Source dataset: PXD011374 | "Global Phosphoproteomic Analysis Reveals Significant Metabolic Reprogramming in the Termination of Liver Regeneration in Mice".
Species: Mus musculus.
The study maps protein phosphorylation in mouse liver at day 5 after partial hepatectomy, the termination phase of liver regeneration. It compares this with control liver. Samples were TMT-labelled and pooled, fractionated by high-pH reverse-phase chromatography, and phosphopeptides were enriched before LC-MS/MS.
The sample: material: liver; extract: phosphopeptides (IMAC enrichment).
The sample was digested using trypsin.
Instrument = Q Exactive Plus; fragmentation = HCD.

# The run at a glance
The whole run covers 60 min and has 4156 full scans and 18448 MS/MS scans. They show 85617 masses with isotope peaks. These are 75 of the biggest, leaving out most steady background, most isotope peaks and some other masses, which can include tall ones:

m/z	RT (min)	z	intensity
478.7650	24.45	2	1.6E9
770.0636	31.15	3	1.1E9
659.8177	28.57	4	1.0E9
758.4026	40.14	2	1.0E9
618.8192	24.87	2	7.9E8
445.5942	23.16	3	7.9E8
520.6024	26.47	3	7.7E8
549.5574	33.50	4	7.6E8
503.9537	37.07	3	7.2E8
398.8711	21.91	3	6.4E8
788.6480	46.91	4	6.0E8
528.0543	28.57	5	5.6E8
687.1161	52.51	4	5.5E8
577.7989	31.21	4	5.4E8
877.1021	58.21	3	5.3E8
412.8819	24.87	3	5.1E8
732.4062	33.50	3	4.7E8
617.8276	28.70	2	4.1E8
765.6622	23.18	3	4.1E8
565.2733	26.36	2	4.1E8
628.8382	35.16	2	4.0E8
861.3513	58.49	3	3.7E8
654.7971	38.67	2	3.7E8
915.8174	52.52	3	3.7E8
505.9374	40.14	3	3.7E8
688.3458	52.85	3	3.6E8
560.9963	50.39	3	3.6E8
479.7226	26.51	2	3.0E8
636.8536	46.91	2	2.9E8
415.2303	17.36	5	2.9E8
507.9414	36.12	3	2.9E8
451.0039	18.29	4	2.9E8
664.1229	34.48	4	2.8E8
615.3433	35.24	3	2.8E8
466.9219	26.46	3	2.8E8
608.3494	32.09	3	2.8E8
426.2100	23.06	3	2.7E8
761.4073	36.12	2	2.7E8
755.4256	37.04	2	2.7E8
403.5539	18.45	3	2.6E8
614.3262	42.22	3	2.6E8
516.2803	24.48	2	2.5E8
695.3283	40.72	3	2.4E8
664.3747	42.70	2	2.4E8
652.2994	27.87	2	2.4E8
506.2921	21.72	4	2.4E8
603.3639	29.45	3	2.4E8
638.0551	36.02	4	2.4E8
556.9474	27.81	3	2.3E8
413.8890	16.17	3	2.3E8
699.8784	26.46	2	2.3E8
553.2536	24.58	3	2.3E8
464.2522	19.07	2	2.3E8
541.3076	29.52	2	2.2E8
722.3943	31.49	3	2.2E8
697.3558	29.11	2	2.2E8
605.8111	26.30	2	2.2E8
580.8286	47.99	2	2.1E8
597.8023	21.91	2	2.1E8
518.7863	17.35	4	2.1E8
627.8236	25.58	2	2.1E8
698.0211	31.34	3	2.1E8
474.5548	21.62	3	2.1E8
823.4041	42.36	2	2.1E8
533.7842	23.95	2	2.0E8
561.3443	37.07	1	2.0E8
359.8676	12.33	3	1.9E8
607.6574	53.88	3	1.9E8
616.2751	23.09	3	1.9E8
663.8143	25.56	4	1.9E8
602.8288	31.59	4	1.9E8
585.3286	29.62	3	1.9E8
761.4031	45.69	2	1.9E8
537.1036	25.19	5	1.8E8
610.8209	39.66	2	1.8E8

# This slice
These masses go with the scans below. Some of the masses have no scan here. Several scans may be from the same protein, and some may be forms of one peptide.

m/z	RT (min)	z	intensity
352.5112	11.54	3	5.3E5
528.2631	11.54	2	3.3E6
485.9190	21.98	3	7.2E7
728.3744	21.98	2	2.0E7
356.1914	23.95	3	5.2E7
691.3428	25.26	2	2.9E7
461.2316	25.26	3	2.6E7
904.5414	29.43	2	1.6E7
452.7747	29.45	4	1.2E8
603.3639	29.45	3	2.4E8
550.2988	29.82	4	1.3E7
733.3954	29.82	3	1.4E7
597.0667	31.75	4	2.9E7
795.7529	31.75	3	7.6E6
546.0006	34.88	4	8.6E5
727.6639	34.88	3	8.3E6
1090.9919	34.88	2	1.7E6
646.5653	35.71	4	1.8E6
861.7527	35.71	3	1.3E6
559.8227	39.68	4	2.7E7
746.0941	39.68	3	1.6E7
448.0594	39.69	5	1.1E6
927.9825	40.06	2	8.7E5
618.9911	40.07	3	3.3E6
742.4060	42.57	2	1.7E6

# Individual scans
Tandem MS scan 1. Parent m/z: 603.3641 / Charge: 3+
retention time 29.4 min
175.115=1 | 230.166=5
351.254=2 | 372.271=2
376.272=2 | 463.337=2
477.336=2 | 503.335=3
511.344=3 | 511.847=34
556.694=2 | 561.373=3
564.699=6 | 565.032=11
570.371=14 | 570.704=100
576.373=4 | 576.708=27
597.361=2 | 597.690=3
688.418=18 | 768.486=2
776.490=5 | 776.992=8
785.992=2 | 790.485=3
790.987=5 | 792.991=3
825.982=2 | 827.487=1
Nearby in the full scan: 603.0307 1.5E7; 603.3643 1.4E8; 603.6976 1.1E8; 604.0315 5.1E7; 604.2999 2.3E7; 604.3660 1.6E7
Candidate: [TMT6plex]-K[TMT6plex]RPLS[Phospho]PQSK[TMT6plex] (very high, 98%)
Protein: Zinc finger CCCH domain-containing protein 18 (Zc3h18, Q0P678)
Fragment matches: y1 376.27, y4 688.42, b2^2+ 372.27, b4^2+ 477.34, b5-H3PO4^2+ 511.85, p-H3PO4^3+ 570.70, p-H2O^3+ 597.36, p-NH3^3+ 597.69

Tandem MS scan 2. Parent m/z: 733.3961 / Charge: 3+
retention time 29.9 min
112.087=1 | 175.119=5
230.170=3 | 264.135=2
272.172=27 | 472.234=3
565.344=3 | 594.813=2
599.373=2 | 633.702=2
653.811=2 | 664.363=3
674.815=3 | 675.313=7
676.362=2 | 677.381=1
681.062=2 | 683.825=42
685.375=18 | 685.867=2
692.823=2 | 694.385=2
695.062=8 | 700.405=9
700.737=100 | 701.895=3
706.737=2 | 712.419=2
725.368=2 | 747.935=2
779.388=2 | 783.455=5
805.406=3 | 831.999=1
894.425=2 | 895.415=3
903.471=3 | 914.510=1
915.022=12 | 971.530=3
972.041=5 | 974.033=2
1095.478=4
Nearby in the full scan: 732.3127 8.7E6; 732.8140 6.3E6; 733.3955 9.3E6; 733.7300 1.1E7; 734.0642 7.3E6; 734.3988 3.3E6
Candidate: [TMT6plex]-VK[TMT6plex]PEREPEAAPPS[Phospho]PR (very high, 99%)
Protein: DNA excision repair protein ERCC-5 (Ercc5, P35689)
Fragment matches: y1 175.12, y2 272.17, b6^2+ 599.37, b8^2+ 712.42, b9^2+ 747.94, b10^2+ 783.46, y9-H3PO4 903.47, y11-H3PO4^2+ 594.81, b13-H3PO4^2+ 915.02, p-H3PO4^3+ 700.74, imm(R-NH3) 112.09, tag ion 230.17

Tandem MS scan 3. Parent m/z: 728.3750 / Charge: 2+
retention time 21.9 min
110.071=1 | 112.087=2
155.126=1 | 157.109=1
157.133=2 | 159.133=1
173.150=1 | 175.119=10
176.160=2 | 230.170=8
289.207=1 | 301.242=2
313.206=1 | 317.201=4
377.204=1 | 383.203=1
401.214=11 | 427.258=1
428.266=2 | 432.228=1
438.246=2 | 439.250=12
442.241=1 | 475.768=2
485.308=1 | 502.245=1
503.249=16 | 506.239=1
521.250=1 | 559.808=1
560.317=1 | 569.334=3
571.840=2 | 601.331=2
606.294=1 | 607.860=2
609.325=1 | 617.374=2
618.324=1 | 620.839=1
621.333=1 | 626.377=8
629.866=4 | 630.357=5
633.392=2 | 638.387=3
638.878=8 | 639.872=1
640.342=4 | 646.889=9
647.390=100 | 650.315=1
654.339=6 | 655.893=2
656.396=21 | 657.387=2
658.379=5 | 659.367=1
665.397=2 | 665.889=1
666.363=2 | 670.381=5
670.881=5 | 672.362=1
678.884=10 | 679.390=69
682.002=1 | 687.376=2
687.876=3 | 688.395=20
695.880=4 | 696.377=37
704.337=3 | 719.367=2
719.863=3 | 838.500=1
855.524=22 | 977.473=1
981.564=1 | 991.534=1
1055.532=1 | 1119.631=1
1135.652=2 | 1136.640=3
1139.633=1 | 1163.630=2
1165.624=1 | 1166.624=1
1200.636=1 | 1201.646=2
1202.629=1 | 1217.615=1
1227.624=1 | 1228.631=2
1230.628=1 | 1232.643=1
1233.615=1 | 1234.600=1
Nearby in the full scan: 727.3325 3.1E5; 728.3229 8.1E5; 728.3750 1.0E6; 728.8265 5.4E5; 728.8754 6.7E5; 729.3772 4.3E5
Candidate: [TMT6plex]-M[Oxidation]GS[Phospho]PK[TMT6plex]PER (high, 95%)
Protein: Zinc finger CCCH domain-containing protein 18 (Zc3h18, Q0P678)
Fragment matches: y1 175.12, y3 401.21, y5 855.52, y5^2+ 428.27, b1 377.20, b5 1055.53, y1-H2O 157.11, y3-H2O 383.20, y5-NH3 838.50, y7-H3PO4 981.56, b3-H3PO4 503.25, b5-CH4SO 991.53, p-H3PO4^2+ 679.39, p-CH4SO^2+ 696.38, p-H2O^2+ 719.37, p-NH3^2+ 719.86, imm(R-NH3) 112.09, tag ion 230.17

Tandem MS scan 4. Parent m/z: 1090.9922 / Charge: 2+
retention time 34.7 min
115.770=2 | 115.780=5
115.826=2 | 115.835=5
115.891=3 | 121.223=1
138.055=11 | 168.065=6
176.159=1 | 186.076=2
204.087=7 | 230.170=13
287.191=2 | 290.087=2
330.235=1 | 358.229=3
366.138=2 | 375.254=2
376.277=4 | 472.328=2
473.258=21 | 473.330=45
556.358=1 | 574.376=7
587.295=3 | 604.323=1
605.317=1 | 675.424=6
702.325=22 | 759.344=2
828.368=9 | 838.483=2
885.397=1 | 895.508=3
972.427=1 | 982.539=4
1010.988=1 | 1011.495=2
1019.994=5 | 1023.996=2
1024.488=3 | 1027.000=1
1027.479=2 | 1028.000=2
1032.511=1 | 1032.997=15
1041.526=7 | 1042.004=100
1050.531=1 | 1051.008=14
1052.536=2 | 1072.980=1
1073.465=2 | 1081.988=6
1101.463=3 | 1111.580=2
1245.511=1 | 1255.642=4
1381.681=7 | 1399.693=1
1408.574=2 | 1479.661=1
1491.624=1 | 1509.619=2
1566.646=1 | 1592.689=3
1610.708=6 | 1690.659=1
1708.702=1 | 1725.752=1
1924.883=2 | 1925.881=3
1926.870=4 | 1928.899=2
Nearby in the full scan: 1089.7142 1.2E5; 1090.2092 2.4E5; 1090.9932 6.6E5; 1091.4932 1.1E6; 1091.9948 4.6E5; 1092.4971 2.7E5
Candidate: [TMT6plex]-GADNDGS[Phospho]GSESGYTTPK[TMT6plex] (high, 95%)
Protein: FMR1-interacting protein NUFIP2 (Nufip2, Q5F2E7)
Fragment matches: y1 376.28, y2 473.33, y3 574.38, y4 675.42, y5 838.48, y6 895.51, y7 982.54, y8 1111.58, y10 1255.64, y12 1479.66, y14 1708.70, b1 287.19, b2 358.23, b3 473.26, b4 587.30, b5 702.33, b6 759.34, y3-H2O 556.36, y12-H3PO4 1381.68, y15-H3PO4 1725.75, b7-H3PO4 828.37, b8-H3PO4 885.40, b9-H3PO4 972.43, b10-H3PO4 1101.46, b12-H3PO4 1245.51, b13-H3PO4 1408.57, b14-H3PO4 1509.62, b15-H2O 1690.66, a2 330.24, p-H3PO4^2+ 1042.00, p-H2O^2+ 1081.99, tag ion 230.17

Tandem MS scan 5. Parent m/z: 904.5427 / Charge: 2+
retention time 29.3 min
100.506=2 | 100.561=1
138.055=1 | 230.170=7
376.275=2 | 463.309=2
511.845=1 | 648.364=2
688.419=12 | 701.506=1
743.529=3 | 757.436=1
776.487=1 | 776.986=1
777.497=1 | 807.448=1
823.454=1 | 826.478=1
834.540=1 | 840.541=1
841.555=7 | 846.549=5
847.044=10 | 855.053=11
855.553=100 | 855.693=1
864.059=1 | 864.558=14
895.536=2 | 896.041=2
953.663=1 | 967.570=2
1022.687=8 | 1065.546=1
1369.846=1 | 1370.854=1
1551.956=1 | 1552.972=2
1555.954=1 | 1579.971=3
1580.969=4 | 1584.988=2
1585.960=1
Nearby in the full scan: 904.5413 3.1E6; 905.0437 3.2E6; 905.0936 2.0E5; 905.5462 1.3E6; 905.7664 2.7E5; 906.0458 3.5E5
Candidate: [TMT6plex]-K[TMT6plex]RPLS[Phospho]PQSK[TMT6plex] (very high, 99%)
Protein: Zinc finger CCCH domain-containing protein 18 (Zc3h18, Q0P678)
Fragment matches: y1 376.28, y2 463.31, y4 688.42, y7 1065.55, b2 743.53, b4 953.66, y5-H3PO4 757.44, y7-H3PO4 967.57, b5-H3PO4 1022.69, b5-H3PO4^2+ 511.85, p-H3PO4^2+ 855.55, p-H2O^2+ 895.54, tag ion 230.17, p-H2O^2+ isotope 896.04

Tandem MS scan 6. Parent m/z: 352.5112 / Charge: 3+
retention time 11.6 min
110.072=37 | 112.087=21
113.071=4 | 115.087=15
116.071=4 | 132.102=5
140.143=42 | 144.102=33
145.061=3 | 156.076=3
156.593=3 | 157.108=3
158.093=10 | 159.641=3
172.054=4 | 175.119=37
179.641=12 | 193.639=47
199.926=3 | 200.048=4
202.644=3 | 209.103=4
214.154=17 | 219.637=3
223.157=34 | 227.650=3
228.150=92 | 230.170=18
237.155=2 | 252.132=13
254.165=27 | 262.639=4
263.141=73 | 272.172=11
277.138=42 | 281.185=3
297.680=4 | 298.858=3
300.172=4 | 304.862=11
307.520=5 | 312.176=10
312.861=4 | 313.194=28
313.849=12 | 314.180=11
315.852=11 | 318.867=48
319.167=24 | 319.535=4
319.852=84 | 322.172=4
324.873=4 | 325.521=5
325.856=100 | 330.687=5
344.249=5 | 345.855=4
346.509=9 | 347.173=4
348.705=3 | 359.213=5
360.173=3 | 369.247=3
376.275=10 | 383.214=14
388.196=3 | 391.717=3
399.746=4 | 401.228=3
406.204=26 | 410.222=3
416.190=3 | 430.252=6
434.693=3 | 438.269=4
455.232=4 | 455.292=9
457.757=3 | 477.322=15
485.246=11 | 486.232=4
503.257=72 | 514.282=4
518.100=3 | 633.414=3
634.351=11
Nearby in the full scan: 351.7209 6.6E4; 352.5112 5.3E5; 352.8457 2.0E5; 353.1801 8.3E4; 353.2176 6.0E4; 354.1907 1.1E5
Candidate: [TMT6plex]-RS[Phospho]PSGSR (high, 90%)
Protein: U2 snRNP-associated SURP motif-containing protein (U2surp, Q6NV83) (or a close relative)
Fragment matches: y1 175.12, y4 406.20, y5 503.26, y5^2+ 252.13, b1^2+ 193.64, b2^2+ 277.14, y1-H2O 157.11, y1-NH3 158.09, y4-H2O 388.20, y5-H2O 485.25, y5-NH3 486.23, b2-H3PO4 455.29, b2-H3PO4^2+ 228.15, b4-H2O^2+ 360.17, b5-H3PO4^2+ 348.71, p-H3PO4^3+ 319.85, p-H2O^3+ 346.51, imm(R-NH3) 112.09, tag ion 230.17

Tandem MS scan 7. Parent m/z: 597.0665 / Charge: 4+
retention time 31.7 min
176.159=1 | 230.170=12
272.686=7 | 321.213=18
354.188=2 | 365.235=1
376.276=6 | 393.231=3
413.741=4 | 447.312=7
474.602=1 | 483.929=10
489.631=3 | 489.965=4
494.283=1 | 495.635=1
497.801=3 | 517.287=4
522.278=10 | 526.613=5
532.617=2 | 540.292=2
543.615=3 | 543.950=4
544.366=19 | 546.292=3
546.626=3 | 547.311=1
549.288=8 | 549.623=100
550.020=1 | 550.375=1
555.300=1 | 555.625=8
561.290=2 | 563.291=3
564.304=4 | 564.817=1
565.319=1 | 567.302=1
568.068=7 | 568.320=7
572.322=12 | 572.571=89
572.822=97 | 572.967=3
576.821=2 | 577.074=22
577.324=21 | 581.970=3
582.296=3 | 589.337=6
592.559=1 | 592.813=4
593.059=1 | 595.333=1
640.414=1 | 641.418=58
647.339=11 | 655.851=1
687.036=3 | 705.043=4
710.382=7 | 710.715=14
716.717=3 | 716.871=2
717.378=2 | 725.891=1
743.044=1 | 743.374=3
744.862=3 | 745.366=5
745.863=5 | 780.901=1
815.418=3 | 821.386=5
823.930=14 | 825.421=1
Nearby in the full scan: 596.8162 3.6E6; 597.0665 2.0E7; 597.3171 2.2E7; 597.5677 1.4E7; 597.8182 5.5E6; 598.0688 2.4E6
Candidate: [TMT6plex]-YEPSDK[TMT6plex]DRQS[Phospho]PPAK[TMT6plex] (very high, 99%)
Protein: Zinc finger CCCH domain-containing protein 18 (Zc3h18, Q0P678)
Fragment matches: y1 376.28, y2 447.31, y3 544.37, y3^2+ 272.69, y4 641.42, y4^2+ 321.21, b1 393.23, b2 522.28, b5 821.39, b7^2+ 647.34, b8^3+ 483.93, b9^3+ 526.61, y7-H3PO4^2+ 497.80, b8-NH3^2+ 716.87, b9-NH3^2+ 780.90, b10-H3PO4^2+ 823.93, a1 365.24, a2 494.28, p-H3PO4^4+ 572.57, p-H2O^4+ 592.56, p-NH3^4+ 592.81, tag ion 230.17, p-H3PO4^4+ isotope 572.82, p-NH3^4+ isotope 593.06, b8-NH3^2+ isotope 717.38

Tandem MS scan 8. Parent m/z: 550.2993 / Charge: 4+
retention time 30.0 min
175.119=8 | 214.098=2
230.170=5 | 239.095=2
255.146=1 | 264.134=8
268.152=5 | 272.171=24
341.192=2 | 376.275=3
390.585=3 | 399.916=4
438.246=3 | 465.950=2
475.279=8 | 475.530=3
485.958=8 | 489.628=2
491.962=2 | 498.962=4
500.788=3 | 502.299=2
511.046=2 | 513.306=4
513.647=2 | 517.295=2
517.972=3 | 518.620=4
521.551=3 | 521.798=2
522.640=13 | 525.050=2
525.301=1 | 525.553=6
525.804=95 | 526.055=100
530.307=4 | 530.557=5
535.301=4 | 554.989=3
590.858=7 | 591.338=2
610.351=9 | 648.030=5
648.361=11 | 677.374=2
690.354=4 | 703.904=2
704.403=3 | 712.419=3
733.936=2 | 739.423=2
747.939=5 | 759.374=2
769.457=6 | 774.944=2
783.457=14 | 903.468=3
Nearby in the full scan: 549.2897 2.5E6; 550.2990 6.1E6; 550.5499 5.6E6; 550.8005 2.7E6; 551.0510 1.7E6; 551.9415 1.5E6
Same neutral mass as scan 2, in a different charge state and at about the same time. The peaks in common include scan 2's b8^2+, b9^2+, b10^2+, y1 and y2.
Candidate: [TMT6plex]-VK[TMT6plex]PEREPEAAPPS[Phospho]PR (very high, 99%)
Protein: DNA excision repair protein ERCC-5 (Ercc5, P35689)
Fragment matches: y1 175.12, y2 272.17, b6^3+ 399.92, b8^2+ 712.42, b8^3+ 475.28, b9^2+ 747.94, b9^3+ 498.96, b10^2+ 783.46, b10^3+ 522.64, b11^3+ 554.99, y2-NH3 255.15, y3-H3PO4 341.19, y4-H3PO4 438.25, y5-H3PO4 535.30, y5-H3PO4^2+ 268.15, y7-H3PO4 677.37, y9-H3PO4 903.47, b6-NH3^2+ 590.86, b8-NH3^2+ 703.90, b9-NH3^2+ 739.42, b10-NH3^2+ 774.94, p-H3PO4^4+ 525.80, tag ion 230.17, p-H3PO4^4+ isotope 526.06, b8-NH3^2+ isotope 704.40

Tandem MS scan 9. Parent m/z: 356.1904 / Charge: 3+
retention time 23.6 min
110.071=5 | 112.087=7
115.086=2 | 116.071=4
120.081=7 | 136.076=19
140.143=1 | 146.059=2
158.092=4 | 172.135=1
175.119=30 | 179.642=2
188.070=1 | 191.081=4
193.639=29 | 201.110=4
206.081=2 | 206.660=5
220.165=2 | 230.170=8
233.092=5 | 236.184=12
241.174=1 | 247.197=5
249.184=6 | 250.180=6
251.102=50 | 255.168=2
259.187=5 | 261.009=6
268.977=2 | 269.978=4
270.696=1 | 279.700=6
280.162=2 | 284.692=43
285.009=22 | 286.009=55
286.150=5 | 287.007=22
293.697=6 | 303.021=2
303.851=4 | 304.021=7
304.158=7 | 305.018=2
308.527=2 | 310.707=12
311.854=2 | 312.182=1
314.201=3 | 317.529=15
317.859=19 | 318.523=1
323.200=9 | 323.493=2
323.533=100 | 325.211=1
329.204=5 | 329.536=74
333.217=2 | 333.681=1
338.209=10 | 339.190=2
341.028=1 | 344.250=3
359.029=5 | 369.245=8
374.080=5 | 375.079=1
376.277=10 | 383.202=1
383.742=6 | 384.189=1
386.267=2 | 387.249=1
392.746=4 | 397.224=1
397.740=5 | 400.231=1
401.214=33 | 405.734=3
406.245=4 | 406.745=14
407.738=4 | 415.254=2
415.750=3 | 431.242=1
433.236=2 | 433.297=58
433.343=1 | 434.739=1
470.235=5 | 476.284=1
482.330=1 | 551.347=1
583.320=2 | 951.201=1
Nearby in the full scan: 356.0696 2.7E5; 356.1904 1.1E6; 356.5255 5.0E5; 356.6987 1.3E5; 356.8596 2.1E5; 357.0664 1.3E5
Candidate: [TMT6plex]-GVLS[Phospho]PER (moderate, 75%) or [TMT6plex]-GVIS[Phospho]PER (very low, 10%)
Protein: Inositol hexakisphosphate and diphosphoinositol-pentakisphosphate kinase (Ppip5k2, E9Q9J4) (or a close relative)
Fragment matches (best match): y1 175.12, y2 304.16, y3 401.21, y3^2+ 201.11, y1-NH3 158.09, y2-H2O 286.15, y3-H2O 383.20, y3-NH3 384.19, y4-H3PO4 470.24, y5-H3PO4 583.32, p-H3PO4^3+ 323.53, imm(R-NH3) 112.09, tag ion 230.17

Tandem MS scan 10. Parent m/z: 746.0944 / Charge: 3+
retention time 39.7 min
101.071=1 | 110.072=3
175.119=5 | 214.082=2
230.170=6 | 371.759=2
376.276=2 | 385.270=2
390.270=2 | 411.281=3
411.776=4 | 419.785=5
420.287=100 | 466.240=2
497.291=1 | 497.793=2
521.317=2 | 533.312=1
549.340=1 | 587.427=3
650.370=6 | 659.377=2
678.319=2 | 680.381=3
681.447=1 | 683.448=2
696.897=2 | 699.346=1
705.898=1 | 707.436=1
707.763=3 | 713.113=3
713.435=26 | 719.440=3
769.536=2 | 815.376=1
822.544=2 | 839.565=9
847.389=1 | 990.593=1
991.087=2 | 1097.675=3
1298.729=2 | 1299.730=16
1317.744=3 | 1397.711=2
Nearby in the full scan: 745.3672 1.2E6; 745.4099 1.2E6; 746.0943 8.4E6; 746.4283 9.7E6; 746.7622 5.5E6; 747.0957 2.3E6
Candidate: [TMT6plex]-K[TMT6plex]LS[Phospho]VGGDSDPPLK[TMT6plex]R (high, 90%)
Protein: Zinc finger CCCH domain-containing protein 11A (Zc3h11a, Q6NZF1)
Fragment matches: y1 175.12, y4^2+ 371.76, y5 839.57, y5^2+ 420.29, y7^2+ 521.32, b1 587.43, b9 1397.71, y5-NH3 822.54, y5-NH3^2+ 411.78, b3-H3PO4 769.54, b3-H3PO4^2+ 385.27, b7-H3PO4 1097.68, b7-H3PO4^2+ 549.34, b9-H3PO4 1299.73, b9-H3PO4^2+ 650.37, p-H3PO4^3+ 713.44, tag ion 230.17

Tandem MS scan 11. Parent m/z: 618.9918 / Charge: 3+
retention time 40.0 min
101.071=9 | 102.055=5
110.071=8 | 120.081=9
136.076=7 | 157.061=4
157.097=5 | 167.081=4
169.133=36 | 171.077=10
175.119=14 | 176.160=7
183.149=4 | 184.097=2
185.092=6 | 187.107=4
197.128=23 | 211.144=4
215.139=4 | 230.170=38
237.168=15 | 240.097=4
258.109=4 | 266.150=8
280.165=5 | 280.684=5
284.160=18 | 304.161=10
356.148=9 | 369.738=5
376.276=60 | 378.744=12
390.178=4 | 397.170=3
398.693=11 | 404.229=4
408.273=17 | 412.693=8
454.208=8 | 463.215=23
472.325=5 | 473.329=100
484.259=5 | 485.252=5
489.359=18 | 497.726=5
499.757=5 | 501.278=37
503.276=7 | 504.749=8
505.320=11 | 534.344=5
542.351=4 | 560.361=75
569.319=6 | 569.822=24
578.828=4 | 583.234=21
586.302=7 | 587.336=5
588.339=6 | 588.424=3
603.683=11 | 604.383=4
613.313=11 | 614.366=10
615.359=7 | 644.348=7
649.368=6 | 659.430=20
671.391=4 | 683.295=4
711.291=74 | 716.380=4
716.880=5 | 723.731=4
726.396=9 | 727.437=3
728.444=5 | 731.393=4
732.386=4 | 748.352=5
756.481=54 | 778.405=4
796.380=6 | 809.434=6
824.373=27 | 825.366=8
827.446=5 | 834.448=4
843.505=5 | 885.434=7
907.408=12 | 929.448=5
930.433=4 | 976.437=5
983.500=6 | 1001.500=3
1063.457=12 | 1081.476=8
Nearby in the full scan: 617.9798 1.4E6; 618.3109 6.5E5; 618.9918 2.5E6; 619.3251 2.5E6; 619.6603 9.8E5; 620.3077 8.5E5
Candidate: [TMT6plex]-S[Phospho]GEQITSSPVSPK[TMT6plex] (very high, 99%)
Protein: Inositol hexakisphosphate and diphosphoinositol-pentakisphosphate kinase (Ppip5k2, E9Q9J4)
Fragment matches: y1 376.28, y2 473.33, y2^2+ 237.17, y3 560.36, y3^2+ 280.68, y4 659.43, y5 756.48, y5^2+ 378.74, b1 397.17, b3 583.23, b4 711.29, b5 824.37, y3-H2O 542.35, y5-H2O^2+ 369.74, b3-H3PO4 485.25, b5-H3PO4 726.40, b6-H3PO4 827.45, b6-H2O 907.41, b8-H2O 1081.48, a4 683.30, a5 796.38, p-NH3^3+ 613.31, int SP-CO 157.10, int SP-H2O 167.08, int PV-CO 169.13, int SP 185.09, int VS 187.11, int PV 197.13, int IT 215.14, int EQ-H2O 240.10, int EQ 258.11, int SPV-H2O 266.15, int SPV 284.16, imm(Q) 101.07, imm(E) 102.06, tag ion 230.17

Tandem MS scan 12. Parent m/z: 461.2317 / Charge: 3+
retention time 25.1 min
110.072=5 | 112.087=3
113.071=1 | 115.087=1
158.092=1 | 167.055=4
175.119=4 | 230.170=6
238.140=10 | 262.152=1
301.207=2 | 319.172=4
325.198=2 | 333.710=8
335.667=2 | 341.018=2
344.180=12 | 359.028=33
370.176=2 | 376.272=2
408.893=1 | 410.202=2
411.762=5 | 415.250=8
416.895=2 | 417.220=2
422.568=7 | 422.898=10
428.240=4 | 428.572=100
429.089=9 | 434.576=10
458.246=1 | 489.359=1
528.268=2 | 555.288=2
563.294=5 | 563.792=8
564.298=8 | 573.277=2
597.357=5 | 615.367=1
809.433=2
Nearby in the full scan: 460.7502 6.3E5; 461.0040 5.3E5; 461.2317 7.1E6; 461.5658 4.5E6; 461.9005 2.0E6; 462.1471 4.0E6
Candidate: [TMT6plex]-ANLS[Phospho]PDRGSR (very high, 99%)
Protein: Zinc finger CCCH domain-containing protein 18 (Zc3h18, Q0P678)
Fragment matches: y1 175.12, y2 262.15, y3 319.17, y4^2+ 238.14, y6^2+ 344.18, b1 301.21, b2 415.25, y1-NH3 158.09, y4-NH3 458.25, y5-NH3 573.28, y6-NH3^2+ 335.67, b4-H3PO4 597.36, b6-H3PO4 809.43, p-H3PO4^3+ 428.57, imm(R-NH3) 112.09, tag ion 230.17

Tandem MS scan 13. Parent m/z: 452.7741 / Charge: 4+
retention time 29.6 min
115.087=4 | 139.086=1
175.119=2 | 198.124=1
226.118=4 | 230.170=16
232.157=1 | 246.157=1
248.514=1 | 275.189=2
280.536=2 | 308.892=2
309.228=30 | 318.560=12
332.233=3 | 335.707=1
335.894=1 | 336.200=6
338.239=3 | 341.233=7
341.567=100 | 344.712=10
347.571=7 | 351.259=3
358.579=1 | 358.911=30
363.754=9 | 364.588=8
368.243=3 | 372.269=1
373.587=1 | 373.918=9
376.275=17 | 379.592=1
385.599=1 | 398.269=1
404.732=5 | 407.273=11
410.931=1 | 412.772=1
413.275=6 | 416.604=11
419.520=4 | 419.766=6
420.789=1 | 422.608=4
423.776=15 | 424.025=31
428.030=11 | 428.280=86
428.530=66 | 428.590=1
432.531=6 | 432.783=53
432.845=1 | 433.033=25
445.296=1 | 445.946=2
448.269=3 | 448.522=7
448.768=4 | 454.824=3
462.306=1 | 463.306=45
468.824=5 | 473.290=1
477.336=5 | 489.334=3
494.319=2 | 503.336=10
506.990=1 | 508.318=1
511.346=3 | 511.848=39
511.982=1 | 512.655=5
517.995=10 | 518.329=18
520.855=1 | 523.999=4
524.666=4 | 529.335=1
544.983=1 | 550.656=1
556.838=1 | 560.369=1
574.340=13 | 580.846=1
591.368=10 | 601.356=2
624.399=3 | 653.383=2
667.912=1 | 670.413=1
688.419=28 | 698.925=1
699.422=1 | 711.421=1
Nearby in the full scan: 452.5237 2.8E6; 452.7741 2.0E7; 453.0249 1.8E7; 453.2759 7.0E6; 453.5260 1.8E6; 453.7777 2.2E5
The same neutral mass as scan 1, in a different charge state and at about the same time. Shared peaks include that scan's b2^2+, b4^2+, y1 and y4.
Candidate: [TMT6plex]-K[TMT6plex]RPLS[Phospho]PQSK[TMT6plex] (very high, 99%)
Protein: Zinc finger CCCH domain-containing protein 18 (Zc3h18, Q0P678)
Fragment matches: y1 376.28, y2 463.31, y2^2+ 232.16, y3 591.37, y4 688.42, y4^2+ 344.71, b2^2+ 372.27, b2^3+ 248.51, b4^2+ 477.34, b4^3+ 318.56, y2-H2O 445.30, y3-NH3 574.34, y4-H2O 670.41, y4-H2O^2+ 335.71, y4-NH3^2+ 336.20, b2-NH3^2+ 363.75, b4-NH3^2+ 468.82, b5-H3PO4^2+ 511.85, b6-H3PO4^2+ 560.37, b7-H3PO4^2+ 624.40, b8-H3PO4^2+ 667.91, p-H3PO4^4+ 428.28, p-H2O^4+ 448.27, p-NH3^4+ 448.52, tag ion 230.17, p-H3PO4^4+ isotope 428.53, p-NH3^4+ isotope 448.77

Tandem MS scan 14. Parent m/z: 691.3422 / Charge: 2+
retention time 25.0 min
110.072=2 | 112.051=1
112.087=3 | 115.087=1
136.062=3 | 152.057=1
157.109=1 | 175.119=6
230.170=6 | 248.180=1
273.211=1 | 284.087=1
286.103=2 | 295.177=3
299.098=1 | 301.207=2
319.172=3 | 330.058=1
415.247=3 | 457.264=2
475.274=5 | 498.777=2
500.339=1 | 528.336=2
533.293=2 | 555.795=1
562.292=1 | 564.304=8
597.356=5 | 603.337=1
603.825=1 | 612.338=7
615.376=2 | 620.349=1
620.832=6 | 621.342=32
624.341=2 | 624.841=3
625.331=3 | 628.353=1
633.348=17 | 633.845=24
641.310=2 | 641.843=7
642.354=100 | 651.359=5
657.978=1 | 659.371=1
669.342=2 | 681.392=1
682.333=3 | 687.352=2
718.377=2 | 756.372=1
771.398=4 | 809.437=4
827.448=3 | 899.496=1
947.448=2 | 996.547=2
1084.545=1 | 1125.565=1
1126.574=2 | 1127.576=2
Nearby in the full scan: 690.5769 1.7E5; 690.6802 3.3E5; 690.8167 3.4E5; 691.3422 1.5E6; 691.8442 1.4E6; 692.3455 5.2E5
The same neutral mass as scan 12, at another charge and at about the same time. The peaks in common include scan 12's b1, b2, y1 and y3.
Candidate: [TMT6plex]-ANLS[Phospho]PDRGSR (very high, 98%)
Protein: Zinc finger CCCH domain-containing protein 18 (Zc3h18, Q0P678)
Fragment matches: y1 175.12, y3 319.17, y4 475.27, y6 687.35, b1 301.21, b2 415.25, b3 528.34, y1-H2O 157.11, y4-H2O 457.26, y6-H2O 669.34, y7-H3PO4 756.37, b4-H3PO4 597.36, b6-H3PO4 809.44, a1 273.21, a3 500.34, p-H3PO4^2+ 642.35, p-H2O^2+ 682.33, imm(R-NH3) 112.09, tag ion 230.17

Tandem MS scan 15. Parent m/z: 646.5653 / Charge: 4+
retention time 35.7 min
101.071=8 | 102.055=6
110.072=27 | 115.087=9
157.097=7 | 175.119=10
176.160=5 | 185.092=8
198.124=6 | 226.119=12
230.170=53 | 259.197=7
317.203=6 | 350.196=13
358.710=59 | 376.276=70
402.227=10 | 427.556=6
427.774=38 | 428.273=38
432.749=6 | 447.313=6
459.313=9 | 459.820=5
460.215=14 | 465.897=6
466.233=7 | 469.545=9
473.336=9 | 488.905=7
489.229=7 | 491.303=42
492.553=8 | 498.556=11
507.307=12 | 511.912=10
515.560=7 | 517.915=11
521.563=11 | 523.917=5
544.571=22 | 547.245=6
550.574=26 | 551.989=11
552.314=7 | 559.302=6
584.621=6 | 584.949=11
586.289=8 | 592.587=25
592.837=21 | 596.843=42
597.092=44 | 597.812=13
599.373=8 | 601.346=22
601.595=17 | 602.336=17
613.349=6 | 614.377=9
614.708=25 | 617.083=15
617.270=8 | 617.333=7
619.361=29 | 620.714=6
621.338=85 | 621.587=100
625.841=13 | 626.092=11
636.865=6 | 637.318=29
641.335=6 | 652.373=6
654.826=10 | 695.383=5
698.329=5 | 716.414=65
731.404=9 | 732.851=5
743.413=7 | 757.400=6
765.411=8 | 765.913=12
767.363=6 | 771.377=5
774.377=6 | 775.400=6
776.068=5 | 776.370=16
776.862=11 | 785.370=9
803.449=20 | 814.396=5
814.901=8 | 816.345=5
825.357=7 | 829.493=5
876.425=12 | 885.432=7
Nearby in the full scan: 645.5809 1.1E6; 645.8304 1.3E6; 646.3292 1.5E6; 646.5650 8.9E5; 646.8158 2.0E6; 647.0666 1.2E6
Candidate: [TMT6plex]-SPRPQS[Phospho]FC[Carbamidomethyl]HSSSISPQDK[TMT6plex] (high, 85%) or [TMT6plex]-S[Phospho]PRPQSFC[Carbamidomethyl]HSSSISPQDK[TMT6plex] (very low, 15%)
Protein: Arf-GAP with SH3 domain, ANK repeat and PH domain-containing protein 1 (Asap1, Q9QWY8)
Fragment matches (best match): y1 376.28, y2 491.30, y3 619.36, y4 716.41, y4^2+ 358.71, y5 803.45, y5^2+ 402.23, b1 317.20, b9^3+ 469.55, b10^3+ 498.56, y3-H2O 601.35, y3-NH3 602.34, y4-NH3^2+ 350.20, b6-H3PO4^2+ 432.75, b9-H3PO4^2+ 654.83, b12-H3PO4^2+ 785.37, b12-H2O^2+ 825.36, b14-H3PO4^2+ 885.43, imm(Q) 101.07, imm(H) 110.07, tag ion 230.17

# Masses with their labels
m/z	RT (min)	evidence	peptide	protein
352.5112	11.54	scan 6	[TMT6plex]-RS[Phospho]PSGSR	U2surp (or a close relative)
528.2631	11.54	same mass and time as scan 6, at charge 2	[TMT6plex]-RS[Phospho]PSGSR	U2surp (or a close relative)
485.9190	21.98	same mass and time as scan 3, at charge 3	[TMT6plex]-M[Oxidation]GS[Phospho]PK[TMT6plex]PER	Zc3h18
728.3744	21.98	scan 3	[TMT6plex]-M[Oxidation]GS[Phospho]PK[TMT6plex]PER	Zc3h18
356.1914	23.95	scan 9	[TMT6plex]-GVLS[Phospho]PER (I or L uncertain)	Ppip5k2 (or a close relative)
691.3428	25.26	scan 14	[TMT6plex]-ANLS[Phospho]PDRGSR	Zc3h18
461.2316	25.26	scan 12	[TMT6plex]-ANLS[Phospho]PDRGSR	Zc3h18
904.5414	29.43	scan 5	[TMT6plex]-K[TMT6plex]RPLS[Phospho]PQSK[TMT6plex]	Zc3h18
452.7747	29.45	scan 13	[TMT6plex]-K[TMT6plex]RPLS[Phospho]PQSK[TMT6plex]	Zc3h18
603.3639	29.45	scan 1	[TMT6plex]-K[TMT6plex]RPLS[Phospho]PQSK[TMT6plex]	Zc3h18
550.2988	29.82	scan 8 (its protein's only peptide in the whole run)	[TMT6plex]-VK[TMT6plex]PEREPEAAPPS[Phospho]PR	Ercc5 (rests on one peptide)
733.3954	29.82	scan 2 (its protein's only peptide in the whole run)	[TMT6plex]-VK[TMT6plex]PEREPEAAPPS[Phospho]PR	Ercc5 (rests on one peptide)
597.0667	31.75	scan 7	[TMT6plex]-YEPSDK[TMT6plex]DRQS[Phospho]PPAK[TMT6plex]	Zc3h18
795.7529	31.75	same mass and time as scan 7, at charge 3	[TMT6plex]-YEPSDK[TMT6plex]DRQS[Phospho]PPAK[TMT6plex]	Zc3h18
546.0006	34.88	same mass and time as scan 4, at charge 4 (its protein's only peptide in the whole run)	[TMT6plex]-GADNDGS[Phospho]GSESGYTTPK[TMT6plex]	Nufip2 (rests on one peptide)
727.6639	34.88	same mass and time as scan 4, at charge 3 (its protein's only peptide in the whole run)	[TMT6plex]-GADNDGS[Phospho]GSESGYTTPK[TMT6plex]	Nufip2 (rests on one peptide)
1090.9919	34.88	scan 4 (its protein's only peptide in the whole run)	[TMT6plex]-GADNDGS[Phospho]GSESGYTTPK[TMT6plex]	Nufip2 (rests on one peptide)
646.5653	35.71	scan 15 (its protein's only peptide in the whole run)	[TMT6plex]-SPRPQS[Phospho]FC[Carbamidomethyl]HSSSISPQDK[TMT6plex] (site uncertain)	Asap1 (rests on one peptide)
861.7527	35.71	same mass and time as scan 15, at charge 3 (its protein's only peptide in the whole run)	[TMT6plex]-SPRPQS[Phospho]FC[Carbamidomethyl]HSSSISPQDK[TMT6plex] (site uncertain)	Asap1 (rests on one peptide)
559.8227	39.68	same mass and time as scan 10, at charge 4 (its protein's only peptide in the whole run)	[TMT6plex]-K[TMT6plex]LS[Phospho]VGGDSDPPLK[TMT6plex]R	Zc3h11a (rests on one peptide)
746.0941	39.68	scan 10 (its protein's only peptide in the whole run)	[TMT6plex]-K[TMT6plex]LS[Phospho]VGGDSDPPLK[TMT6plex]R	Zc3h11a (rests on one peptide)
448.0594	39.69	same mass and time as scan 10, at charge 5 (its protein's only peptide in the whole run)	[TMT6plex]-K[TMT6plex]LS[Phospho]VGGDSDPPLK[TMT6plex]R	Zc3h11a (rests on one peptide)
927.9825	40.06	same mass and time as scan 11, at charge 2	[TMT6plex]-S[Phospho]GEQITSSPVSPK[TMT6plex]	Ppip5k2
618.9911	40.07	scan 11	[TMT6plex]-S[Phospho]GEQITSSPVSPK[TMT6plex]	Ppip5k2
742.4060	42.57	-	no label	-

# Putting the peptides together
- Scans 1, 3, 5, 7, 12, 13 and 14: 4 peptides of Zinc finger CCCH domain-containing protein 18 (Zc3h18, Q0P678). These scans cover residues 829-842, 844-853, 861-868 and 884-892 of its 948 residues.
- Scans 9 and 11: 2 peptides of Inositol hexakisphosphate and diphosphoinositol-pentakisphosphate kinase (Ppip5k2, E9Q9J4). These scans cover residues 809-815 and 1005-1017 of its 1242 residues. 1 of the peptides could also come from a close relative.